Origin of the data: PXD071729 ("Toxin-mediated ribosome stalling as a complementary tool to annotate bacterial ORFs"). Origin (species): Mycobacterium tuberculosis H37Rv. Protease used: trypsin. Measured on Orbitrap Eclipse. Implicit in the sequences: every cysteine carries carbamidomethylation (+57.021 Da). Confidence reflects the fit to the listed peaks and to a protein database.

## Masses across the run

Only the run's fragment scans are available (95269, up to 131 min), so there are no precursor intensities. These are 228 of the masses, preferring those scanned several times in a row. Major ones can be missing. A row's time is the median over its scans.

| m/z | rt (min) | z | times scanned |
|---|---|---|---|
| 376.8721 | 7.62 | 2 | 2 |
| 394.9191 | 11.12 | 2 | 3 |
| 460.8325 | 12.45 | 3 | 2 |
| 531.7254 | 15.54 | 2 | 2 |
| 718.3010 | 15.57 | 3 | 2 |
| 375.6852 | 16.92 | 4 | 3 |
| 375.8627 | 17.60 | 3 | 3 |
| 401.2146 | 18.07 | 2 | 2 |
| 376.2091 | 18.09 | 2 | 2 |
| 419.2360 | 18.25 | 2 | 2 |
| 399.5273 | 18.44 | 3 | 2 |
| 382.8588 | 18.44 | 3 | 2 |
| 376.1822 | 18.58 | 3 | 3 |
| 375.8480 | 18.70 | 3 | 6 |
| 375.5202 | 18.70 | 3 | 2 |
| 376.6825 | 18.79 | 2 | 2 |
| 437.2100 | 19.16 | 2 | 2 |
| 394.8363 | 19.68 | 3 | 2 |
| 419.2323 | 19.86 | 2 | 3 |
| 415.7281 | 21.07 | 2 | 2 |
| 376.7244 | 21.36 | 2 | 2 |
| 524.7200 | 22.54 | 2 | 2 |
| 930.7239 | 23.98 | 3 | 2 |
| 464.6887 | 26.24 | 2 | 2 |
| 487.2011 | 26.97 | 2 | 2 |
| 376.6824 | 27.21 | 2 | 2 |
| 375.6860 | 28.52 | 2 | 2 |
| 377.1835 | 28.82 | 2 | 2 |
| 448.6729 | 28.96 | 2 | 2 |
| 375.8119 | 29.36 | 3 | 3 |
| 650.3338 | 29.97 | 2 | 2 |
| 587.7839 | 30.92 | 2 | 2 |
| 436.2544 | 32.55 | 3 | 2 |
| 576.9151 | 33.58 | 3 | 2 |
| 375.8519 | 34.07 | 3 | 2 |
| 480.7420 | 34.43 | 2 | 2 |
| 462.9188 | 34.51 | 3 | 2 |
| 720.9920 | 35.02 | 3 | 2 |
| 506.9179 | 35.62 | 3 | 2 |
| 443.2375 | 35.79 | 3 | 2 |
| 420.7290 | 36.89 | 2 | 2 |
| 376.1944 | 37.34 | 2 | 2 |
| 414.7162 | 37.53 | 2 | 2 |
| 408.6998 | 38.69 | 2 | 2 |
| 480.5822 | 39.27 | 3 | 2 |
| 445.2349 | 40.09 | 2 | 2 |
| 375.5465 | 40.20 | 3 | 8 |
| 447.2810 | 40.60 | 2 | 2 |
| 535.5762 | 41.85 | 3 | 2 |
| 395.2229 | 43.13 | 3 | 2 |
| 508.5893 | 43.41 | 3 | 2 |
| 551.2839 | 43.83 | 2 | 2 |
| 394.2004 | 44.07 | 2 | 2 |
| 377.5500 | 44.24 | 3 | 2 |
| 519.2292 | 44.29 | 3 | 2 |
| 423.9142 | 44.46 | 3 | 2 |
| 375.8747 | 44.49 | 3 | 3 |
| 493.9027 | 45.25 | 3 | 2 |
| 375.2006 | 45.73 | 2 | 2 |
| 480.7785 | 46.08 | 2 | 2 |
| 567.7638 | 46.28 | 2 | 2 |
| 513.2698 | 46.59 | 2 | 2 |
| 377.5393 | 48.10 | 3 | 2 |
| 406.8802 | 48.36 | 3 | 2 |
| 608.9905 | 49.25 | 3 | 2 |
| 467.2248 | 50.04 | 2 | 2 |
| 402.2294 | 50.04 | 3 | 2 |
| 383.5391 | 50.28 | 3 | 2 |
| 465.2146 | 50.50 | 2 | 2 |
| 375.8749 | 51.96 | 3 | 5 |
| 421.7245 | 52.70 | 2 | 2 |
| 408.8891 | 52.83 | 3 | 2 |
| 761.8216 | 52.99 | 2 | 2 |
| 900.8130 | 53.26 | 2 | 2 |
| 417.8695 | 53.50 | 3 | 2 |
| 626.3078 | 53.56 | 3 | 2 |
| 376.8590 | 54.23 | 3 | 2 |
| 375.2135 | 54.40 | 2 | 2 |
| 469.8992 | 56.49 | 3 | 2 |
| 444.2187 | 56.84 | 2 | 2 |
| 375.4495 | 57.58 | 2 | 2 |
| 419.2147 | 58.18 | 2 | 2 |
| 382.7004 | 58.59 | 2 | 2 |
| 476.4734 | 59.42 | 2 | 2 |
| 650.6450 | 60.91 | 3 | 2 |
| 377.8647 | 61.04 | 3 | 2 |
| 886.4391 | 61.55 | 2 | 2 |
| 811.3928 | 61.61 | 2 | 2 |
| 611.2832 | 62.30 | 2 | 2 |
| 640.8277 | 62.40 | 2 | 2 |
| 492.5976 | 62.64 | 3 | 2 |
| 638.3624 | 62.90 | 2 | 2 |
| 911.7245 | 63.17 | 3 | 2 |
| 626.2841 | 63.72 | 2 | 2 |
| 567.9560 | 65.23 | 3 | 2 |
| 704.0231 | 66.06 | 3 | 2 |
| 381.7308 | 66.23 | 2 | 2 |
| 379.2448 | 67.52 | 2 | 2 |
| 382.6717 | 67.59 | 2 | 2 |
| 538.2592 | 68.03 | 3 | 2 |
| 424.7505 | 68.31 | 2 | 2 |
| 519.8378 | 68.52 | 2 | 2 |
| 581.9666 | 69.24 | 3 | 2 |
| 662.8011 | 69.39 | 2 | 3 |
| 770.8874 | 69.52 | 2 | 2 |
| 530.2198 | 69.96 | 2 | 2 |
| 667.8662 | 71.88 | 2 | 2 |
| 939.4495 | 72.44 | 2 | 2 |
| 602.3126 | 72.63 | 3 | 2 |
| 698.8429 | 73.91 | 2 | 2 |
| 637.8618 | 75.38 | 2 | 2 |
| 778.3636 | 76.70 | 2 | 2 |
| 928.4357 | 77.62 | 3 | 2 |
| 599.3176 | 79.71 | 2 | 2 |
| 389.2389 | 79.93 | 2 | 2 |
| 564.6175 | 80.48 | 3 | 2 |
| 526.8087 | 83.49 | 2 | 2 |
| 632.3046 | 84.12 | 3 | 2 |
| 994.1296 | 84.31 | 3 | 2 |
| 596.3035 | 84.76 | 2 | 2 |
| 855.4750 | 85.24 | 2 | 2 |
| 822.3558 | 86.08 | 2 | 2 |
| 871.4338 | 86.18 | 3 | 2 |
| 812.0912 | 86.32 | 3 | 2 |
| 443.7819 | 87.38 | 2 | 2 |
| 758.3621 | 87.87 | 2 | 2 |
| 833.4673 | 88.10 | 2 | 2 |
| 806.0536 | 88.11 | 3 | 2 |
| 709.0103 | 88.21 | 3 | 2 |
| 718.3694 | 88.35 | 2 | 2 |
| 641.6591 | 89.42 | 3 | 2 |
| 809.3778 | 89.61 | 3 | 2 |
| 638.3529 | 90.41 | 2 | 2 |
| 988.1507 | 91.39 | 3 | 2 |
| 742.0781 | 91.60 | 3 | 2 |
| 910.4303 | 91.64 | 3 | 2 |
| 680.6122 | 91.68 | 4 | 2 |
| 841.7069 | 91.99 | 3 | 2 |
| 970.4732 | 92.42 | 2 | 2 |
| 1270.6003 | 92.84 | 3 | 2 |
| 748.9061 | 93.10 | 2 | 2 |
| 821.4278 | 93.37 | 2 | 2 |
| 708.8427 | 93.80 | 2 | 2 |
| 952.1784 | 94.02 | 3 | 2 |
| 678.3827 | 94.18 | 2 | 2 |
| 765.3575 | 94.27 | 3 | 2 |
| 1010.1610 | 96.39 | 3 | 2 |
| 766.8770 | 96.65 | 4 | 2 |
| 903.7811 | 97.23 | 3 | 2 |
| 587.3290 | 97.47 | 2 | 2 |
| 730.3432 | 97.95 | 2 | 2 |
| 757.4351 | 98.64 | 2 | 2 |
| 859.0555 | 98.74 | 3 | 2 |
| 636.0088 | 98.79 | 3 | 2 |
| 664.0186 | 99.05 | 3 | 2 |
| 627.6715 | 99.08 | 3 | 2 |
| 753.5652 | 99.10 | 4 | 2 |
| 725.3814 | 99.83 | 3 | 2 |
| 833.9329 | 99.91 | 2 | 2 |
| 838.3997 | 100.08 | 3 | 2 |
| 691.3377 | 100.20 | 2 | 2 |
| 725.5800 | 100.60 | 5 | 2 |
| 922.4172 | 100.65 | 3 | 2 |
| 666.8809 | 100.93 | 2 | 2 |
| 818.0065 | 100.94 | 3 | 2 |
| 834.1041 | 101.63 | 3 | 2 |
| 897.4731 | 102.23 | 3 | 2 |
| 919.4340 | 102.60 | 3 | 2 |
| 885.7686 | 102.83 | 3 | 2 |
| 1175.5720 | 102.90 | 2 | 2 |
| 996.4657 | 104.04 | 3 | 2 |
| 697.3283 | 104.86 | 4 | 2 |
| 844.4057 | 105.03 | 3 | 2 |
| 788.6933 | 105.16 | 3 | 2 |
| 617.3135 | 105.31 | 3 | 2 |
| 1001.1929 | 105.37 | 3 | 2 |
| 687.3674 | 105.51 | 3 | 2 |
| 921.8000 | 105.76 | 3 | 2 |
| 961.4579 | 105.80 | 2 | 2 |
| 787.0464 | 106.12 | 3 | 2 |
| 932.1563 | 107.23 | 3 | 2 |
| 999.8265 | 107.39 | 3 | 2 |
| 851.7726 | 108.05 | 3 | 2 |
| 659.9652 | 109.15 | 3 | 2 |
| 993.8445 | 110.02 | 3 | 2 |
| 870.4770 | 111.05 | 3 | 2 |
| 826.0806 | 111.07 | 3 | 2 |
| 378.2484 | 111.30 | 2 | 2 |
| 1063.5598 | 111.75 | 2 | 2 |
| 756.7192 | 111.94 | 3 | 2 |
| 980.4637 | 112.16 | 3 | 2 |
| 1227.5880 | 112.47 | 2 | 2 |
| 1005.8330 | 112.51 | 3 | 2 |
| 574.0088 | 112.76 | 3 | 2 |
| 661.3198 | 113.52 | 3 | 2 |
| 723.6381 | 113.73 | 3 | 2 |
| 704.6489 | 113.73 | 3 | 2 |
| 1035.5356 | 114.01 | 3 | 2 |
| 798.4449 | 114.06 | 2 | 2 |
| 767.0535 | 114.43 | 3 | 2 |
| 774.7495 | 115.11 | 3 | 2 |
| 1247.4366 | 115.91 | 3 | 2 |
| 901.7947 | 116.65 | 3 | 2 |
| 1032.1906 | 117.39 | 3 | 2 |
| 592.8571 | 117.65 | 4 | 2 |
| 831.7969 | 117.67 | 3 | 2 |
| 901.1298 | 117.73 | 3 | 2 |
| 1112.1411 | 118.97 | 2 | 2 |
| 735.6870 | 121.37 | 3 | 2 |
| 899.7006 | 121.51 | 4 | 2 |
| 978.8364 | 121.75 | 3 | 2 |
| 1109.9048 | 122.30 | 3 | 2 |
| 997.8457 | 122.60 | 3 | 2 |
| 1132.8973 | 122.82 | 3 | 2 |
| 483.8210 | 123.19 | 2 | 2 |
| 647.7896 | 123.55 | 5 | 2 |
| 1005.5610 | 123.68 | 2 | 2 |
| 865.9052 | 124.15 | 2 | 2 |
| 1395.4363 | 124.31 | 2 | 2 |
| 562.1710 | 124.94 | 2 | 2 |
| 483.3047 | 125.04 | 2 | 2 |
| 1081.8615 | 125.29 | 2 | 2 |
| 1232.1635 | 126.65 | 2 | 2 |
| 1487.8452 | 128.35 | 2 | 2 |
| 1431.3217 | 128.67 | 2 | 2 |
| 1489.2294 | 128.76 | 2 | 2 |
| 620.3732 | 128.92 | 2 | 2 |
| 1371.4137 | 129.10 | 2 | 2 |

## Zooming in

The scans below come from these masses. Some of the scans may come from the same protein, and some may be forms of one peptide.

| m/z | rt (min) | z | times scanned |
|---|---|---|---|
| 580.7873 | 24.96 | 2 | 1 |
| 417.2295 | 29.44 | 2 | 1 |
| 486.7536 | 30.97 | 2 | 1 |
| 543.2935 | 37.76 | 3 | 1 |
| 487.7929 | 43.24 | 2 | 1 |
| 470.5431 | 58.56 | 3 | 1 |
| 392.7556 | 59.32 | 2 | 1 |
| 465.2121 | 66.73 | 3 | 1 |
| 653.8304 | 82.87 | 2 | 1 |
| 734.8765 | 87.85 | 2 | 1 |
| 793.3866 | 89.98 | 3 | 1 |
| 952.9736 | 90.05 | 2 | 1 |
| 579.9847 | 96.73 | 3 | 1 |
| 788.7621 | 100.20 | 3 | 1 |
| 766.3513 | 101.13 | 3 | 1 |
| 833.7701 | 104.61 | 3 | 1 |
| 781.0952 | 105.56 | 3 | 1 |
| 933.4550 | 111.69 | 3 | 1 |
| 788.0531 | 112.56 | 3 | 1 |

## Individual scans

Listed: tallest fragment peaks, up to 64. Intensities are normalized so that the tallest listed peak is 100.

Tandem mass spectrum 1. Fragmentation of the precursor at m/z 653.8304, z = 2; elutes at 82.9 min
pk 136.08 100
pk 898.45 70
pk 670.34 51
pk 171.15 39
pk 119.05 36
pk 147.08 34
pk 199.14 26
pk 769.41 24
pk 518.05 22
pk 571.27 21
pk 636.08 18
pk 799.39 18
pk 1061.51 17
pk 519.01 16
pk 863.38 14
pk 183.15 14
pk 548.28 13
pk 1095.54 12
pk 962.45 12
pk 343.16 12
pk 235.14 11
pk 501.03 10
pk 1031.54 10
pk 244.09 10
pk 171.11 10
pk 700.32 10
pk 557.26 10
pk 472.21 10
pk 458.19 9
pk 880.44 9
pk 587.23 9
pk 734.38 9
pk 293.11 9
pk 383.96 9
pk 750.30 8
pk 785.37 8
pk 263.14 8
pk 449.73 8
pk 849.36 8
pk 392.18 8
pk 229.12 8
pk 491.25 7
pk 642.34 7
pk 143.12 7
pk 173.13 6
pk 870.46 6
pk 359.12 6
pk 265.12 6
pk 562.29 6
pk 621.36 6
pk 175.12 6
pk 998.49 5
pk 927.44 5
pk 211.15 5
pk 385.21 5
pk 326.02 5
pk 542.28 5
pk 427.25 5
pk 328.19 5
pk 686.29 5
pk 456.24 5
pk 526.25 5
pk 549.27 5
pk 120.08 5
Leading candidate: VVLDDGAVEYVAG, firm
Protein: 3-hydroxyacyl-thioester dehydratase Y (htdY, I6YBZ8)
Labelled peaks: 147.08 [y2], 199.14 [b2], 427.25 [b4], 542.28 [b5], 670.34 [b7], 769.41 [b8], 898.45 [b9], 1061.51 [b10], 880.44 [b9-H2O], 171.15 [a2], 642.34 [a7], 870.46 [a9], 143.12 [int AV-CO], 171.11 [int AV], 229.12 [int LD], 235.14 [int YV-CO], 244.09 [int DGA], 263.14 [int YV], 265.12 [int EY-CO], 293.11 [int EY], 328.19 [int VLD], 343.16 [int DGAV], 359.12 [int DDGA], 392.18 [int VEY], 136.08 [immonium Y]

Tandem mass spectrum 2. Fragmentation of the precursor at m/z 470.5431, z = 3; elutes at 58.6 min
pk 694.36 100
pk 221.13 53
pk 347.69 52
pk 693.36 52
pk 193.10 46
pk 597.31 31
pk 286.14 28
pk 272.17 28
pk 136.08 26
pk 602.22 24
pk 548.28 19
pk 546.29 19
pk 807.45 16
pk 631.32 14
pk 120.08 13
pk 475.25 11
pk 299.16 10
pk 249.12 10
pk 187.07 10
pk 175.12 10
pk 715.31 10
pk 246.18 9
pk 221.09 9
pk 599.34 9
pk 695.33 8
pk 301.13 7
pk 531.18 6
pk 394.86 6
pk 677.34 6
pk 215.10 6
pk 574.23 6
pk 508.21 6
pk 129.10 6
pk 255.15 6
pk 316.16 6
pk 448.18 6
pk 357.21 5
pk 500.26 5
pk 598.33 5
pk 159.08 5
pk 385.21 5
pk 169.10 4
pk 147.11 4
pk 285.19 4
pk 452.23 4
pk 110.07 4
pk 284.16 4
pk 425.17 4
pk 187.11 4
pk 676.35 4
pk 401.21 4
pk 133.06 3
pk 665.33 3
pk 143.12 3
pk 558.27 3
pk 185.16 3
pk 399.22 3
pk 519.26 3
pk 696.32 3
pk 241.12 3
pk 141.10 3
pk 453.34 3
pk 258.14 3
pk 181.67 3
Leading candidate: YHDDAIM(ox)FEPR, firm
Protein: Polyketide synthase Pks13 (pks13, I6X8D2)
Labelled peaks: 175.12 [y1], 272.17 [y2], 401.21 [y3], 548.28 [y4], 301.13 [b2], 531.18 [b4], 602.22 [b5], 715.31 [b6], 255.15 [y2-NH3], 631.32 [y5-CH4SO], 574.23 [a5], 110.07 [immonium H], 120.08 [immonium F], 136.08 [immonium Y]
Likely co-fragmented peptide: GYVDAVIPPSHTR, charge 3, m/z 471.25; its peaks: 221.09 [b2], 500.26 [y4], 597.31 [y5], 694.36 [y6], 807.45 [y7]

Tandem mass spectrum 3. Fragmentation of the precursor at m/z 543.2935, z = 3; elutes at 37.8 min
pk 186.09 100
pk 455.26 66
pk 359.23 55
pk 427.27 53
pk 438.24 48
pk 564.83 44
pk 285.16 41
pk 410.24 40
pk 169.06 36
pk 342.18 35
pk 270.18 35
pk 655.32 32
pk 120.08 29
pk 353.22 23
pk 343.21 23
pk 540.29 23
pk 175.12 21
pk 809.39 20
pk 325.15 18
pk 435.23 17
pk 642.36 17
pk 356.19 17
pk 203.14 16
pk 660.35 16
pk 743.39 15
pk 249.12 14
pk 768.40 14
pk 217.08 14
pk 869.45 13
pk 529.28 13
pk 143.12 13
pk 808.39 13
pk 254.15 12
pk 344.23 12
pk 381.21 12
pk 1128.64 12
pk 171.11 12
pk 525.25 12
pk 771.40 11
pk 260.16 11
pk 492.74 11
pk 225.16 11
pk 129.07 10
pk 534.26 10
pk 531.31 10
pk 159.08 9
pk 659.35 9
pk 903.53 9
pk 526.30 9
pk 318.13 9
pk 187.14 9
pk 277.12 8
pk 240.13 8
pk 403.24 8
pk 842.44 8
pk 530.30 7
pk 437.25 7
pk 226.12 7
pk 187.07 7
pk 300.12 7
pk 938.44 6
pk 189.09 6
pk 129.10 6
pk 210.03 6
Leading candidate: AGEEIPQTKEEIRK, tentative
Protein: Polyketide synthase Pks13 (pks13, I6X8D2), if the peptide is right
Labelled peaks: 903.53 [y7], 1128.64 [y9], 564.83 [y9++], 129.07 [b2], 129.10 [y1-H2O], 808.39 [b8-H2O]
Likely co-fragmented peptide: TGSAELADPAR, charge 2, m/z 544.27; its peaks: 159.08 [b2], 175.12 [y1], 343.21 [y3], 529.28 [y5], 642.36 [y6], 771.40 [y7], 842.44 [y8]

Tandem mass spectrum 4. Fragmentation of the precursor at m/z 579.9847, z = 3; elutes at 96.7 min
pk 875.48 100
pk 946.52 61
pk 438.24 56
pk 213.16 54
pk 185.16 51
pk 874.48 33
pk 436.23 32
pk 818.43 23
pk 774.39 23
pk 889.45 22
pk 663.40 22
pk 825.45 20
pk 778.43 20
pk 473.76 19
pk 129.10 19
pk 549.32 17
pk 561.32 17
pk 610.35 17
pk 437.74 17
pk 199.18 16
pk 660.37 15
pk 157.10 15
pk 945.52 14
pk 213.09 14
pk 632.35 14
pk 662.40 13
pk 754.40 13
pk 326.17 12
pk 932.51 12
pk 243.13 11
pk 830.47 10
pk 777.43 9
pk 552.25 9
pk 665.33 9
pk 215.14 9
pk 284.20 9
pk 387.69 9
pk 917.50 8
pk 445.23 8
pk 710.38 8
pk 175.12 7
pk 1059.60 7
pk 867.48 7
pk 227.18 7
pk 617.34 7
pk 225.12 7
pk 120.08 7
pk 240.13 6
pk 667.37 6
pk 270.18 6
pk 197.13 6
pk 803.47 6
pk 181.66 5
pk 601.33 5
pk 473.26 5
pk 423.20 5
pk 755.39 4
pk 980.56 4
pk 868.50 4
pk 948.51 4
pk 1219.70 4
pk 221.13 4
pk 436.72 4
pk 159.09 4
Leading candidate: VGTFNPAALLHGSQGIR, good
Protein: 3-hydroxyacyl-thioester dehydratase Y (htdY, I6YBZ8)
Labelled peaks: 175.12 [y1], 617.34 [y6], 754.40 [y7], 867.48 [y8], 980.56 [y9], 1219.70 [y12], 610.35 [y12++], 667.37 [y13++], 157.10 [b2], 561.32 [b11++], 601.33 [y12-H2O++], 240.13 [b3-H2O], 129.10 [a2], 120.08 [immonium F]
Likely co-fragmented peptide: VLAPDLIGFGR, charge 2, m/z 579.34; its peaks: 213.16 [b2], 284.20 [b3], 436.23 [y4], 549.32 [y5], 662.40 [y6], 777.43 [y7], 874.48 [y8], 945.52 [y9]

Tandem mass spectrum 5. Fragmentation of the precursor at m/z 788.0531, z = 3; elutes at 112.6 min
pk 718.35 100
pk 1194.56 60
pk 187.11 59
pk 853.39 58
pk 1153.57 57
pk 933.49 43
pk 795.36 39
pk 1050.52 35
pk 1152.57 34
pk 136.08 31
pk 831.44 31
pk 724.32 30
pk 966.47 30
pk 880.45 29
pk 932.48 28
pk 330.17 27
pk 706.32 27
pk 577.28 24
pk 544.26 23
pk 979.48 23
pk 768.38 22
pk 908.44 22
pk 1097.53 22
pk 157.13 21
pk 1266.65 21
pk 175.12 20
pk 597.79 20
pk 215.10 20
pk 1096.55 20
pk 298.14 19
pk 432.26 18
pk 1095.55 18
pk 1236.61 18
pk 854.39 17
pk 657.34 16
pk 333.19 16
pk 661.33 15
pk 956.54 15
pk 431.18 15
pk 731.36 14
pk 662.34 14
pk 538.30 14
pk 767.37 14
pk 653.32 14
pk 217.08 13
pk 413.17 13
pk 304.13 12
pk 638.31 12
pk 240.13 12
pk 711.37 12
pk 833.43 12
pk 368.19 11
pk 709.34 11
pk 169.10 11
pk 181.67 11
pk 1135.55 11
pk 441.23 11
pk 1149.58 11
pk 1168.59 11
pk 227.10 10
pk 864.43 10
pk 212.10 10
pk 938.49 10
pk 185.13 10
Leading candidate: AIDPNSIGAVTEPMLFEWTDR, firm
Protein: 3-hydroxyacyl-thioester dehydratase Y (htdY, I6YBZ8)
Labelled peaks: 175.12 [y1], 577.28 [y4], 706.32 [y5], 853.39 [y6], 966.47 [y7], 1097.53 [y8], 1194.56 [y9], 597.79 [y9++], 185.13 [b2], 711.37 [b7], 768.38 [b8], 938.49 [b10], 1168.59 [b12], 157.13 [a2], 330.17 [int VTE]
Likely co-fragmented peptide: DVPAAQAVDNILGYTIGNDVSAR, charge 3, m/z 787.07; its peaks: 215.10 [b2], 333.19 [y3], 432.26 [y4], 653.32 [b7], 661.33 [y6], 718.35 [y7], 831.44 [y8], 932.48 [y9], 1095.55 [y10], 1152.57 [y11]

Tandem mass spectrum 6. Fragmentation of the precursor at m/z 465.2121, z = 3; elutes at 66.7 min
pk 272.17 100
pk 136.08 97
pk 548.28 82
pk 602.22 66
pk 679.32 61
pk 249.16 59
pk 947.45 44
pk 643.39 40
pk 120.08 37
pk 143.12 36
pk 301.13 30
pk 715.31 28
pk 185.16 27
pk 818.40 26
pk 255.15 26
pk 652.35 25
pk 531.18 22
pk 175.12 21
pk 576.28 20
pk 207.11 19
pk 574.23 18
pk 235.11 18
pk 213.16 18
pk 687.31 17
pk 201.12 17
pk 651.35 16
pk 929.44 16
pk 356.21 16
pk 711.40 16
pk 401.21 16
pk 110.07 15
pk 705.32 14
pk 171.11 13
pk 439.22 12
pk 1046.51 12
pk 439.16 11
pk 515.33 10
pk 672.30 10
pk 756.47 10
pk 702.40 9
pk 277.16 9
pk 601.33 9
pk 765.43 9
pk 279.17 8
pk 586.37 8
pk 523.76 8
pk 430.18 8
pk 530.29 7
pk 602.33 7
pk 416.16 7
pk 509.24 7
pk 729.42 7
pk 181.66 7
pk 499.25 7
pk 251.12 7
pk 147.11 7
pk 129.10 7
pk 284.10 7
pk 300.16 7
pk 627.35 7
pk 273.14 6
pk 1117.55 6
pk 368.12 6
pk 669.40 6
Relative to scan 2, the neutral mass is about 15.99 Da lighter. The peaks in common include scan 2's b2, b4, b5, b6, y1, y2, y3 and y4.
Leading candidate: YHDDAIMFEPR, firm
Protein: Polyketide synthase Pks13 (pks13, I6X8D2)
Labelled peaks: 175.12 [y1], 272.17 [y2], 401.21 [y3], 548.28 [y4], 679.32 [y5], 301.13 [b2], 416.16 [b3], 531.18 [b4], 602.22 [b5], 715.31 [b6], 255.15 [y2-NH3], 273.14 [a2], 574.23 [a5], 687.31 [a6], 300.16 [int DAI], 368.12 [int HDD], 439.16 [int HDDA], 110.07 [immonium H], 120.08 [immonium F], 136.08 [immonium Y]
Likely co-fragmented peptide: LYAVELEHYEK, charge 3, m/z 465.24; its peaks: 147.11 [y1], 277.16 [b2], 439.22 [y3], 576.28 [y4], 705.32 [y5], 818.40 [y6], 947.45 [y7], 1046.51 [y8], 1117.55 [y9]

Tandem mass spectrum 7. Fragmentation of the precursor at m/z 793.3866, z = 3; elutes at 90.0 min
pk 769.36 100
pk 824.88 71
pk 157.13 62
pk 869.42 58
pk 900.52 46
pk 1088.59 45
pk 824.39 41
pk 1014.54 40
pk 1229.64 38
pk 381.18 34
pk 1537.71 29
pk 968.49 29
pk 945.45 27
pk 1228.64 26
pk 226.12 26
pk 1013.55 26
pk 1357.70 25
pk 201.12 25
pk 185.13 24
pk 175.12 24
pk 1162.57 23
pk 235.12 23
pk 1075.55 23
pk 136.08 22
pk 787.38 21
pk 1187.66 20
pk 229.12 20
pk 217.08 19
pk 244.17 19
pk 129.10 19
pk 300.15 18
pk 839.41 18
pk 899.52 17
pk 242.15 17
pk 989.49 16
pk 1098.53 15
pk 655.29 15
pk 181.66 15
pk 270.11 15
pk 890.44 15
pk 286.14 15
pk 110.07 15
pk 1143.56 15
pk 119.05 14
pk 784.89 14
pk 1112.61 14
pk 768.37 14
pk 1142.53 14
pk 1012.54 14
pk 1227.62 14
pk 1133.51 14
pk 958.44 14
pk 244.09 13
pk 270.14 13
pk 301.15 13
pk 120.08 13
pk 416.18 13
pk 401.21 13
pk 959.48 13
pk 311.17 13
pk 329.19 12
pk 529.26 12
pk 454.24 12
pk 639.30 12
Leading candidate: AIDTAQIQPYDGHVTLYMADR, firm
Protein: Polyketide synthase Pks13 (pks13, I6X8D2)
Labelled peaks: 175.12 [y1], 655.29 [y5], 768.37 [y6], 869.42 [y7], 968.49 [y8], 1162.57 [y10], 639.30 [y11++], 1537.71 [y13], 769.36 [y13++], 989.49 [y17++], 185.13 [b2], 300.15 [b3], 401.21 [b4], 824.39 [y14-H2O++], 824.88 [y14-NH3++], 945.45 [y16-NH3++], 454.24 [b5-H2O], 157.13 [a2], 787.38 [parent-H2O+++], 201.12 [int VT], 217.08 [int DT], 226.12 [int QP], 229.12 [int ID], 242.15 [int QI], 301.15 [int TAQ], 416.18 [int DTAQ], 110.07 [immonium H], 136.08 [immonium Y]

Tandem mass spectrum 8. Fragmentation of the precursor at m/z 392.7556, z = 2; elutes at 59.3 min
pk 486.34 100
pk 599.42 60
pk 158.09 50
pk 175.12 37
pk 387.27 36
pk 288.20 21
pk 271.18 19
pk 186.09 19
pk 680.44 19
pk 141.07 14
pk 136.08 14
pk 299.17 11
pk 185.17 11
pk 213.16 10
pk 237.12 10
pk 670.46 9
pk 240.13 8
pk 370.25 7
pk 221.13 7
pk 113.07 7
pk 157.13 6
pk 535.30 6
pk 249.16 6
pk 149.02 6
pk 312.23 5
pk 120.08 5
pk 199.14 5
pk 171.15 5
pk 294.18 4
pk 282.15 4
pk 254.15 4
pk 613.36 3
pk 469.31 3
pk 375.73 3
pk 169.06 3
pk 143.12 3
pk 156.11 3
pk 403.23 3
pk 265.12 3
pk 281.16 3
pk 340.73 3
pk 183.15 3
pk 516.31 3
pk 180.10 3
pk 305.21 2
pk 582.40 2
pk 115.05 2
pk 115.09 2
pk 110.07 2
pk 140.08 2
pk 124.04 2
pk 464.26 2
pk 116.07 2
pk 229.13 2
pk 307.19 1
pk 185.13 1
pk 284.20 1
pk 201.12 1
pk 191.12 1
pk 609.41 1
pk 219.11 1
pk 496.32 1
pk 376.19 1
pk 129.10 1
Leading candidate: NAIVVLR, firm
Protein: 3-hydroxyacyl-thioester dehydratase Y (htdY, I6YBZ8)
Labelled peaks: 175.12 [y1], 288.20 [y2], 387.27 [y3], 486.34 [y4], 599.42 [y5], 670.46 [y6], 186.09 [b2], 299.17 [b3], 370.25 [y3-NH3], 469.31 [y4-NH3], 582.40 [y5-NH3], 169.06 [b2-NH3], 281.16 [b3-H2O], 282.15 [b3-NH3], 158.09 [a2], 271.18 [a3], 157.13 [int AI-CO], 171.15 [int VV-CO], 185.13 [int AI], 185.17 [int IV-CO], 199.14 [int VV], 213.16 [int IV], 284.20 [int AIV], 312.23 [int IVV]

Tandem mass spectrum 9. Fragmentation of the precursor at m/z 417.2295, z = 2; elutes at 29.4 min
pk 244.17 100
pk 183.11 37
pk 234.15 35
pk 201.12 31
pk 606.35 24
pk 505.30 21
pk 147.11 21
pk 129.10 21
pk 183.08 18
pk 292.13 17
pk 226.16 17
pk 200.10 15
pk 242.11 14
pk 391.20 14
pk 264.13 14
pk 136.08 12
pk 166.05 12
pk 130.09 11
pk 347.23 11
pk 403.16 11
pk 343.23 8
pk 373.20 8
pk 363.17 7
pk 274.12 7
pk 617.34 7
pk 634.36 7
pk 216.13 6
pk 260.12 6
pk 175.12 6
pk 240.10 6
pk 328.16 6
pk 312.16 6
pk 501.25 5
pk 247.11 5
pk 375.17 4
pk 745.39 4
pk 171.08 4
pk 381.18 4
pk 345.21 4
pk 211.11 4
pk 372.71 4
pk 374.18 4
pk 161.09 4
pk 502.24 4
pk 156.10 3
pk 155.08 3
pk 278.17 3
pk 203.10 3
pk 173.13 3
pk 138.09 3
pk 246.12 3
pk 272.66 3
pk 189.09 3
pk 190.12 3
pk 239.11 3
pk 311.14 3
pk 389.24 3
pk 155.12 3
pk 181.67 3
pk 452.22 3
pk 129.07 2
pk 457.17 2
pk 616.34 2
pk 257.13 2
Leading candidate: AQQYVPK, firm
Protein: Polyketide synthase Pks13 (pks13, I6X8D2)
Labelled peaks: 147.11 [y1], 244.17 [y2], 343.23 [y3], 634.36 [y5], 200.10 [b2], 328.16 [b3], 129.10 [y1-H2O], 130.09 [y1-NH3], 226.16 [y2-H2O], 617.34 [y5-NH3], 745.39 [y6-NH3], 373.20 [y6-NH3++], 183.08 [b2-NH3], 311.14 [b3-NH3], 391.20 [int QYV], 136.08 [immonium Y]

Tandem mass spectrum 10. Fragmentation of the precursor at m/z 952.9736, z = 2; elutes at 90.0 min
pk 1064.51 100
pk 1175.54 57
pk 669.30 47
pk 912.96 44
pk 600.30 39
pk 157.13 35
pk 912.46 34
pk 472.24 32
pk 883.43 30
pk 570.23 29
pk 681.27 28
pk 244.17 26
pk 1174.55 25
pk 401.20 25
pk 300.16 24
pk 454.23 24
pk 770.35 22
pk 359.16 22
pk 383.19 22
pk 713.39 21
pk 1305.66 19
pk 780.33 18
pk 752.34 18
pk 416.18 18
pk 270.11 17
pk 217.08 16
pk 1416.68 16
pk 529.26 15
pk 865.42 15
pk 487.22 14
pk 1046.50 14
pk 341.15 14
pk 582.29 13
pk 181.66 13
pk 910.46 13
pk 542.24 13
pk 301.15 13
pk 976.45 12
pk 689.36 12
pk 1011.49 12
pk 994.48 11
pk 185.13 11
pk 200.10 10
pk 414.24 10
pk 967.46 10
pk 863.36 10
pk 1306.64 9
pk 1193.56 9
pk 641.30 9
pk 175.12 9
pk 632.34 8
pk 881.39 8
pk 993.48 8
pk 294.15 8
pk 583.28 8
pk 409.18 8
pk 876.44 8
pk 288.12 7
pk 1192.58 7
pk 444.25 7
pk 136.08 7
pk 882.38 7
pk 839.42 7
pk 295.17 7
Relative to scan 7, this peptide measures about 473.21 Da lighter. Recurring here: that scan's b2, b3 and b4. Moved by the same mass: scan 7's y6 to 295.17 (y2 here), y10 to 689.36 (y6 here), y13 to 1064.51 (y9 here).
Leading candidate: AIDTAQIQPYDGHVTLY, firm
Protein: Polyketide synthase Pks13 (pks13, I6X8D2)
Labelled peaks: 295.17 [y2], 632.34 [y5], 689.36 [y6], 967.46 [y8], 1064.51 [y9], 1305.66 [y11], 185.13 [b2], 300.16 [b3], 401.20 [b4], 472.24 [b5], 600.30 [b6], 713.39 [b7], 1046.50 [y9-H2O], 1174.55 [y10-H2O], 1175.54 [y10-NH3], 1416.68 [y12-NH3], 383.19 [b4-H2O], 454.23 [b5-H2O], 582.29 [b6-H2O], 583.28 [b6-NH3], 157.13 [a2], 444.25 [a5], 200.10 [int AQ], 217.08 [int DT], 294.15 [int GHV], 301.15 [int TAQ], 409.18 [int DGHV], 414.24 [int TAQI], 416.18 [int DTAQ], 570.23 [int PYDGH], 669.30 [int PYDGHV], 136.08 [immonium Y]

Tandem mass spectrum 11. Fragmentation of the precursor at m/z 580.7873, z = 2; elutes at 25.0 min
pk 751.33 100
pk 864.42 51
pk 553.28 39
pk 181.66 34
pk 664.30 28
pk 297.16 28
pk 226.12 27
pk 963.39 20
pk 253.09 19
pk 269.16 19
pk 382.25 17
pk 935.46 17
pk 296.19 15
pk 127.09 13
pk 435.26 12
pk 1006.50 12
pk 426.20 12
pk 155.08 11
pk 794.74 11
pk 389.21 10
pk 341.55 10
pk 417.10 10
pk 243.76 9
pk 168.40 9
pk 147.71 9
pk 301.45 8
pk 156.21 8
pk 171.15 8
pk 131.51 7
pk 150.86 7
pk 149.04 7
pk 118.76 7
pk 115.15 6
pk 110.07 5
Leading candidate: GPAAISSGSNSGR, good
Protein: ANTAR domain-containing protein (Rv1772, O06805)
Labelled peaks: 664.30 [y7], 751.33 [y8], 864.42 [y9], 935.46 [y10], 1006.50 [y11], 155.08 [b2], 226.12 [b3], 297.16 [b4], 127.09 [a2], 269.16 [a4]

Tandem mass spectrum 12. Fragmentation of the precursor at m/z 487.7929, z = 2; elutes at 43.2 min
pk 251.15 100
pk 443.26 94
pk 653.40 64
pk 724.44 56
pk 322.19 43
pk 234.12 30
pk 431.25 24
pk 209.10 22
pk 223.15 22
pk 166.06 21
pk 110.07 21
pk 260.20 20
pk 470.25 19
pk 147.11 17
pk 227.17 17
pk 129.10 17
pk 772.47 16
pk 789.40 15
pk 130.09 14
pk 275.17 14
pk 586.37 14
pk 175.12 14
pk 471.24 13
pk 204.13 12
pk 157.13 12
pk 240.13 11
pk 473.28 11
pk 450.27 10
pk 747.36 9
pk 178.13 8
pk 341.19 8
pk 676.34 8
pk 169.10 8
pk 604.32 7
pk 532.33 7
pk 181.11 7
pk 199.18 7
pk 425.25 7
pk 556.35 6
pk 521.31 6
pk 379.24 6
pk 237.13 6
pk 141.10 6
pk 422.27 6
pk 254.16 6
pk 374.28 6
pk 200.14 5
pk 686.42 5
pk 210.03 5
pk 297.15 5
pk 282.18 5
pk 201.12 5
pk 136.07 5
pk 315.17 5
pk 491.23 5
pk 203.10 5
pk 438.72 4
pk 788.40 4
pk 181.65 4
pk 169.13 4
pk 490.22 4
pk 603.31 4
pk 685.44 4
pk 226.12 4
Leading candidate: LHAPLPAAGK, firm
Protein: 3-hydroxyacyl-thioester dehydratase Y (htdY, I6YBZ8)
Labelled peaks: 147.11 [y1], 204.13 [y2], 275.17 [y3], 443.26 [y5], 556.35 [y6], 653.40 [y7], 724.44 [y8], 431.25 [y9++], 251.15 [b2], 322.19 [b3], 532.33 [b5], 129.10 [y1-H2O], 130.09 [y1-NH3], 223.15 [a2], 141.10 [int AP-CO], 169.10 [int AP], 181.11 [int HA-CO], 209.10 [int HA], 240.13 [int PAA], 282.18 [int APL], 297.15 [int PAAG], 379.24 [int APLP], 450.27 [int PLPAA], 110.07 [immonium H]
Likely co-fragmented peptide: TTSVIVAGAR, charge 2, m/z 487.79; its peaks: 175.12 [y1], 203.10 [b2], 473.28 [y5], 586.37 [y6], 685.44 [y7], 772.47 [y8]

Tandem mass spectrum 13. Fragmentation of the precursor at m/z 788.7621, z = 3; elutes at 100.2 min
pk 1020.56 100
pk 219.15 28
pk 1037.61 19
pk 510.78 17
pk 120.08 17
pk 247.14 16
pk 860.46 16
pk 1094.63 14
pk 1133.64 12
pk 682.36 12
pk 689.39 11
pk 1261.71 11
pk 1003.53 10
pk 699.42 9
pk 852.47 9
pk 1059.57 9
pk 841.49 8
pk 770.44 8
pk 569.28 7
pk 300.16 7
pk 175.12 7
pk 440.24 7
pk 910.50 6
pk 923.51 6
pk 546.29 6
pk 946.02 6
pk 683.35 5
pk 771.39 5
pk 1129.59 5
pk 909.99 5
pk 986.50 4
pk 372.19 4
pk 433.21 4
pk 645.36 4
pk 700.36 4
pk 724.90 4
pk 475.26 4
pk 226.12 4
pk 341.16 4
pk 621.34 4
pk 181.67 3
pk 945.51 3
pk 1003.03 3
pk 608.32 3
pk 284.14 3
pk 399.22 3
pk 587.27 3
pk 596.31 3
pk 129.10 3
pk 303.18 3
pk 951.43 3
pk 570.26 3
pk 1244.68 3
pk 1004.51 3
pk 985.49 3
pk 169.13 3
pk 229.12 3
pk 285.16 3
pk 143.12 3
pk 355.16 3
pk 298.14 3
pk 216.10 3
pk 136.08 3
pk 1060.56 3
Leading candidate: FVLDAVSQSGVQIPAGIIEHQR, firm
Protein: Polyketide synthase Pks13 (pks13, I6X8D2)
Labelled peaks: 175.12 [y1], 303.18 [y2], 440.24 [y3], 569.28 [y4], 682.36 [y5], 852.47 [y7], 923.51 [y8], 1020.56 [y9], 510.78 [y9++], 1133.64 [y10], 1261.71 [y11], 909.99 [y17++], 945.51 [y18++], 1003.03 [y19++], 1059.57 [y20++], 247.14 [b2], 475.26 [b4], 546.29 [b5], 645.36 [b6], 860.46 [b8], 1004.51 [b10], 1003.53 [y9-NH3], 1244.68 [y11-NH3], 986.50 [b10-H2O], 219.15 [a2], 216.10 [int SQ], 226.12 [int PAG], 229.12 [int LD], 285.16 [int GVQ], 300.16 [int LDA], 372.19 [int QSGV], 399.22 [int VLDA], 120.08 [immonium F], 910.50 [y17++ iso1], 946.02 [y18++ iso1]

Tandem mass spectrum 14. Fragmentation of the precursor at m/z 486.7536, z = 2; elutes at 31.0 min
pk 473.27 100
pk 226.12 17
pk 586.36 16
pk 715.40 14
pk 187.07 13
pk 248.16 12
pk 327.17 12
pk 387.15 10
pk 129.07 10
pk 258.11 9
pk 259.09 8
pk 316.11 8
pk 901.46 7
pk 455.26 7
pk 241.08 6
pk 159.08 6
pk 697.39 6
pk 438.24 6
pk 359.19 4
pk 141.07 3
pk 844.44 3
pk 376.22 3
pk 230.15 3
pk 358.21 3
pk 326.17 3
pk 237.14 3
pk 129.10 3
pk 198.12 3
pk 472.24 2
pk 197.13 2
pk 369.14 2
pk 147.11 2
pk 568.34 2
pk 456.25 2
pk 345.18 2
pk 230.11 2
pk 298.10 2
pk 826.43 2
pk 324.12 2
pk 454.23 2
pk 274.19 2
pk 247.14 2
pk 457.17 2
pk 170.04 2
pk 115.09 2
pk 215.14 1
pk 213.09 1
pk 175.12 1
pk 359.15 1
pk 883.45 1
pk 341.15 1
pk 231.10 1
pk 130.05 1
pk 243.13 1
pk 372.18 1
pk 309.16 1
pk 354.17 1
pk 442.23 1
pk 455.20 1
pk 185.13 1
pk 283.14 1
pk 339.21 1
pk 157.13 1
Leading candidate: AGEEIPQTK, firm
Protein: Polyketide synthase Pks13 (pks13, I6X8D2)
Labelled peaks: 147.11 [y1], 248.16 [y2], 376.22 [y3], 473.27 [y4], 237.14 [y4++], 586.36 [y5], 715.40 [y6], 844.44 [y7], 901.46 [y8], 129.07 [b2], 258.11 [b3], 387.15 [b4], 129.10 [y1-H2O], 230.15 [y2-H2O], 358.21 [y3-H2O], 359.19 [y3-NH3], 455.26 [y4-H2O], 456.25 [y4-NH3], 568.34 [y5-H2O], 697.39 [y6-H2O], 826.43 [y7-H2O], 883.45 [y8-H2O], 442.23 [y8-H2O++], 369.14 [b4-H2O], 230.11 [a3], 159.08 [int GE-CO], 187.07 [int GE], 198.12 [int PQ-CO], 215.14 [int EI-CO], 226.12 [int PQ], 231.10 [int EE-CO], 241.08 [int EE-H2O], 243.13 [int EI], 259.09 [int EE], 298.10 [int GEE-H2O], 309.16 [int PQT-H2O], 316.11 [int GEE], 327.17 [int PQT], 339.21 [int IPQ], 354.17 [int EEI-H2O], 372.18 [int EEI]

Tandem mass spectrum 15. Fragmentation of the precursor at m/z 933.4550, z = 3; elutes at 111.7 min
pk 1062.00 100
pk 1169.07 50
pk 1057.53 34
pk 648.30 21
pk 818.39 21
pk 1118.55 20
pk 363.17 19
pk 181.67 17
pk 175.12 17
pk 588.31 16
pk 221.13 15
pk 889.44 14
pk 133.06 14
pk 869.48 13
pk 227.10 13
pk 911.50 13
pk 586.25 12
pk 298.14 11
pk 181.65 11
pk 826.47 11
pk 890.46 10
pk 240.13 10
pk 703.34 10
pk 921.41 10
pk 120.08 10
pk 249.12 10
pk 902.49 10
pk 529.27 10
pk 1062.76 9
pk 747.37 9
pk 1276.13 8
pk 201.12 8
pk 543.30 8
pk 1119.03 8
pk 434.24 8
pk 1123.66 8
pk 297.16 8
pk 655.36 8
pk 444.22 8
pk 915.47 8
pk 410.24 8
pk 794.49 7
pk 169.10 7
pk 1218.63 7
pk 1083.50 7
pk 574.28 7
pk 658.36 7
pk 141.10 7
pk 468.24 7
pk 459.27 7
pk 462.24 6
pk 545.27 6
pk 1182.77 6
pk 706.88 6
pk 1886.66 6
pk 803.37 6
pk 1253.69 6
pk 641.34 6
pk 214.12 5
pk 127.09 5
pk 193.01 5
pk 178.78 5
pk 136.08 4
Leading candidate: TFNVTIPAIPYEQLEELDDEGQVR, carrying a sodium ion in place of a proton (+21.982 Da) at an undetermined site, tentative
Protein: Polyketide synthase Pks13 (pks13, I6X8D2), if the peptide is right
Labelled peaks: 175.12 [y1], 459.27 [y4], 588.31 [y5], 921.41 [y15++], 1062.00 [y18++], 1118.55 [y19++], 1169.07 [y20++], 249.12 [b2], 363.17 [b3], 462.24 [b4], 444.22 [b4-H2O], 545.27 [b5-H2O], 658.36 [b6-H2O], 221.13 [a2], 434.24 [a4], 120.08 [immonium F], 136.08 [immonium Y]

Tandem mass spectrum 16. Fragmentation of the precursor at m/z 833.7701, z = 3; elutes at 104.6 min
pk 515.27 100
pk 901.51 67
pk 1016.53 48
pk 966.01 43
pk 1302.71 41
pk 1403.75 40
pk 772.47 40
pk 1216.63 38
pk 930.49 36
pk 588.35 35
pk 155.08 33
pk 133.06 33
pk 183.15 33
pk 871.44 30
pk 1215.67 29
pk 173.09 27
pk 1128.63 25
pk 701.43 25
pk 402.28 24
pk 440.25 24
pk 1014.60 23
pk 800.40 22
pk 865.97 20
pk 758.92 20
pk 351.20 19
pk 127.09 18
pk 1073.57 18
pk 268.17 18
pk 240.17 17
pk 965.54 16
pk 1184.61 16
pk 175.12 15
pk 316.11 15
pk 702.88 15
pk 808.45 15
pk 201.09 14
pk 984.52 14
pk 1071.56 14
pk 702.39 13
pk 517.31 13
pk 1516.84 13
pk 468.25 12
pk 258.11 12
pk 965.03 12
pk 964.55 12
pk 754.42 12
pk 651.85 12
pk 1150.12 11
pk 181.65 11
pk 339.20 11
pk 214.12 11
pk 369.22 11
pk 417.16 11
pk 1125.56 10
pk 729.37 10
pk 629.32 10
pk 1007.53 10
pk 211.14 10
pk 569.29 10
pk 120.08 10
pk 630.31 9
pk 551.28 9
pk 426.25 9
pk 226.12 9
Leading candidate: AEGPITAEDVLTSSNIEALADKVR, firm
Protein: Polyketide synthase Pks13 (pks13, I6X8D2)
Labelled peaks: 175.12 [y1], 402.28 [y3], 517.31 [y4], 588.35 [y5], 701.43 [y6], 772.47 [y7], 901.51 [y8], 1014.60 [y9], 1128.63 [y10], 1215.67 [y11], 1302.71 [y12], 651.85 [y12++], 1403.75 [y13], 702.39 [y13++], 1516.84 [y14], 758.92 [y14++], 808.45 [y15++], 865.97 [y16++], 930.49 [y17++], 966.01 [y18++], 1016.53 [y19++], 1150.12 [y22++], 201.09 [b2], 258.11 [b3], 468.25 [b5], 569.29 [b6], 1007.53 [y19-H2O++], 551.28 [b6-H2O], 173.09 [a2], 440.25 [a5], 127.09 [int GP-CO], 155.08 [int GP], 183.15 [int PI-CO], 211.14 [int PI], 268.17 [int GPI], 316.11 [int AED], 369.22 [int GPIT], 417.16 [int TAED]

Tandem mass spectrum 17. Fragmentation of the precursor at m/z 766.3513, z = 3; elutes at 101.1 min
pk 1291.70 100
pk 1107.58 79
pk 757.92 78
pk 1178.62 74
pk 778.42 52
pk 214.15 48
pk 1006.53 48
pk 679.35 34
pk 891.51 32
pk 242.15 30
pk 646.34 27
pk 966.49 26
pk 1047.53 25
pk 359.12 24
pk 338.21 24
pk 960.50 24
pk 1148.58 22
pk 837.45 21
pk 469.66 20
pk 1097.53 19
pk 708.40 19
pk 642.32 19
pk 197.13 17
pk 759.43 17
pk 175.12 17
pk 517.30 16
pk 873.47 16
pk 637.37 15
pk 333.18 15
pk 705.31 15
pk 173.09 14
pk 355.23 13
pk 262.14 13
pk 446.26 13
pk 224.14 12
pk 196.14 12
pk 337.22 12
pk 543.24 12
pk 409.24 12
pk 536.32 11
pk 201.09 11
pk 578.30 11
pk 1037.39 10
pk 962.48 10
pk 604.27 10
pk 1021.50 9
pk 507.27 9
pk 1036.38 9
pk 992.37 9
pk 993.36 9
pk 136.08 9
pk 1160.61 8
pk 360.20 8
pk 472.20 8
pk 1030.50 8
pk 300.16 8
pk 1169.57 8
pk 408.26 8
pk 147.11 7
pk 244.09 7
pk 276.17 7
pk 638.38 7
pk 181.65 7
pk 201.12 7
Leading candidate: AEGPITAEDVLTSSNIEALADK + an iron(III) ion in place of three protons (+52.911 Da) (site open), good
Protein: Polyketide synthase Pks13 (pks13, I6X8D2)
Labelled peaks: 147.11 [y1], 262.14 [y2], 333.18 [y3], 446.26 [y4], 517.30 [y5], 646.34 [y6], 759.43 [y7], 873.47 [y8], 960.50 [y9], 1047.53 [y10], 1148.58 [y11], 201.09 [b2], 1036.38 [b10], 1030.50 [y10-NH3], 173.09 [a2], 1037.39 [b10 iso1]

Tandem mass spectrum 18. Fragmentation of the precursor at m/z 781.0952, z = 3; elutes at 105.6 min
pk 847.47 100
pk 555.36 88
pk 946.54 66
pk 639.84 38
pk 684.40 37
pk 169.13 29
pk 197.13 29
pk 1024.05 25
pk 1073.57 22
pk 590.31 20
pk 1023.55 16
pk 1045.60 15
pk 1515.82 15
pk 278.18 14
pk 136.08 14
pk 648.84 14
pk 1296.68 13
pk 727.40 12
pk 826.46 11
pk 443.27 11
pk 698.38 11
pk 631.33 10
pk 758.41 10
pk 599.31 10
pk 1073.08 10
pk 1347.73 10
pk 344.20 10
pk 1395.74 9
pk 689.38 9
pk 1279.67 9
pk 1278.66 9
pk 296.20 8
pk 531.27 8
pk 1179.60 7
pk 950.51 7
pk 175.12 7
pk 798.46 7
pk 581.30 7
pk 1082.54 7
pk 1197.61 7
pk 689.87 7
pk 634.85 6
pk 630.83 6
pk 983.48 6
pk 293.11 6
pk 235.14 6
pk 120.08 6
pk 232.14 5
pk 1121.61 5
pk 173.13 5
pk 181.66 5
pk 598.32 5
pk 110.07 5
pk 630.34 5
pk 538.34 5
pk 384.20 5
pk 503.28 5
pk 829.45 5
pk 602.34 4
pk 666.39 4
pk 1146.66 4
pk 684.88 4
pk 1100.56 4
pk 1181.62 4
Leading candidate: VPVFVFHPAGGSTVVYEPLLGR, firm
Protein: Polyketide synthase Pks13 (pks13, I6X8D2)
Labelled peaks: 175.12 [y1], 232.14 [y2], 555.36 [y5], 278.18 [y5++], 684.40 [y6], 847.47 [y7], 946.54 [y8], 1045.60 [y9], 1146.66 [y10], 1347.73 [y13], 1515.82 [y15], 758.41 [y15++], 1023.55 [y19++], 1073.08 [y20++], 1121.61 [y21++], 197.13 [b2], 296.20 [b3], 443.27 [b4], 826.46 [b7], 598.32 [b12++], 1296.68 [b13], 648.84 [b13++], 1395.74 [b14], 698.38 [b14++], 538.34 [y5-NH3], 666.39 [y6-H2O], 1278.66 [b13-H2O], 639.84 [b13-H2O++], 169.13 [a2], 293.11 [int YE], 344.20 [int PVF], 384.20 [int VFH], 531.27 [int FVFH], 727.40 [int PVFVFH], 110.07 [immonium H], 120.08 [immonium F], 136.08 [immonium Y], 1024.05 [y19++ iso1], 1279.67 [b13-H2O iso1]

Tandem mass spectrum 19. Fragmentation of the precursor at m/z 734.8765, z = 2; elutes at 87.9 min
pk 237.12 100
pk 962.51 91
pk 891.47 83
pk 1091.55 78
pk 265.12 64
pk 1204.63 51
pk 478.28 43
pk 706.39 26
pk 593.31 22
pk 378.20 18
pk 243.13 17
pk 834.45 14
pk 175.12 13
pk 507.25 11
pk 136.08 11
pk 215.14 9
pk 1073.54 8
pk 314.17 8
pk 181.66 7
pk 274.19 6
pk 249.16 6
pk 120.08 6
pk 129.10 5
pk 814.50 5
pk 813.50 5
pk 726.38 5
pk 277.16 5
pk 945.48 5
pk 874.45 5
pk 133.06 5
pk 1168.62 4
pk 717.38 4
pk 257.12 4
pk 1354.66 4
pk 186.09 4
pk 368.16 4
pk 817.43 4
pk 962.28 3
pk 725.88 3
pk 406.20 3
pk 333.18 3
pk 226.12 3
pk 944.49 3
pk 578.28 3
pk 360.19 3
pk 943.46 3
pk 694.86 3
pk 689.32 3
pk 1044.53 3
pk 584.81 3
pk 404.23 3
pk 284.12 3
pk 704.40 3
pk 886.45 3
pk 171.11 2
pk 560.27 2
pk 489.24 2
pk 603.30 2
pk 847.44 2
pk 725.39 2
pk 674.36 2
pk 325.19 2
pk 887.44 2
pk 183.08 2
Leading candidate: TYLEAGQIDGFVR, firm
Protein: Polyketide synthase Pks13 (pks13, I6X8D2)
Labelled peaks: 175.12 [y1], 274.19 [y2], 478.28 [y4], 593.31 [y5], 706.39 [y6], 834.45 [y7], 891.47 [y8], 962.51 [y9], 1091.55 [y10], 1204.63 [y11], 265.12 [b2], 378.20 [b3], 507.25 [b4], 578.28 [b5], 404.23 [y3-NH3], 817.43 [y7-NH3], 874.45 [y8-NH3], 944.49 [y9-H2O], 945.48 [y9-NH3], 1073.54 [y10-H2O], 360.19 [b3-H2O], 560.27 [b5-H2O], 237.12 [a2], 725.88 [parent-H2O++], 186.09 [int GQ], 215.14 [int LE-CO], 243.13 [int LE], 249.16 [int YL-CO], 257.12 [int AGQ], 277.16 [int YL], 314.17 [int LEA], 406.20 [int YLE], 120.08 [immonium F], 136.08 [immonium Y], 726.38 [parent-H2O++ iso1]

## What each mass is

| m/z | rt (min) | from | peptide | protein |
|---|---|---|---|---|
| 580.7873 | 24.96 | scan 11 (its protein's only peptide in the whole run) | GPAAISSGSNSGR | ANTAR domain-containing protein (O06805) (rests on one peptide) |
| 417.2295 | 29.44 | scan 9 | AQQYVPK | pks13 |
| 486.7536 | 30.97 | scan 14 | AGEEIPQTK | pks13 |
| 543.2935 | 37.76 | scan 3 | AGEEIPQTKEEIRK (uncertain) | pks13, if the peptide is right |
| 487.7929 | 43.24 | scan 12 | LHAPLPAAGK | htdY |
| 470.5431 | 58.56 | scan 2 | YHDDAIM(ox)FEPR | pks13 |
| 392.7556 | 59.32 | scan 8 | NAIVVLR | htdY |
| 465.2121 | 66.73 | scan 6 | YHDDAIMFEPR | pks13 |
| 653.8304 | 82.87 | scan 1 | VVLDDGAVEYVAG | htdY |
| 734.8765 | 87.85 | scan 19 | TYLEAGQIDGFVR | pks13 |
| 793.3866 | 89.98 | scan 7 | AIDTAQIQPYDGHVTLYMADR | pks13 |
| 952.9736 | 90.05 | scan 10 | AIDTAQIQPYDGHVTLY | pks13 |
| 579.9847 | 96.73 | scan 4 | VGTFNPAALLHGSQGIR | htdY |
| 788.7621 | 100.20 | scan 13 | FVLDAVSQSGVQIPAGIIEHQR | pks13 |
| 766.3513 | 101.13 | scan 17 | AEGPITAEDVLTSSNIEALADK with an iron(III) ion in place of three protons (+52.911 Da) (unlocalised) | pks13 |
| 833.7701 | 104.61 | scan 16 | AEGPITAEDVLTSSNIEALADKVR | pks13 |
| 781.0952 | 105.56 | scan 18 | VPVFVFHPAGGSTVVYEPLLGR | pks13 |
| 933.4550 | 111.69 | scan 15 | TFNVTIPAIPYEQLEELDDEGQVR with a sodium ion in place of a proton (+21.982 Da); the site is not settled (only a guess) | pks13, if the peptide is right |
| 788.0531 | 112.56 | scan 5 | AIDPNSIGAVTEPMLFEWTDR | htdY |

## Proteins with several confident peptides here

- Scans 1, 4, 5, 8 and 12: 5 peptides of 3-hydroxyacyl-thioester dehydratase Y (htdY, I6YBZ8). These scans cover residues 2-22, 70-96, 114-120 and 278-290 of its 290 residues.
- Scans 2, 6, 7, 9, 10, 13, 14, 16, 17, 18 and 19: 10 peptides of Polyketide synthase Pks13 (pks13, I6X8D2). These scans cover residues 1421-1457, 1469-1490, 1511-1517, 1564-1572, 1613-1634 and 1642-1673 of its 1733 residues. Scans 3 and 15 may belong here too.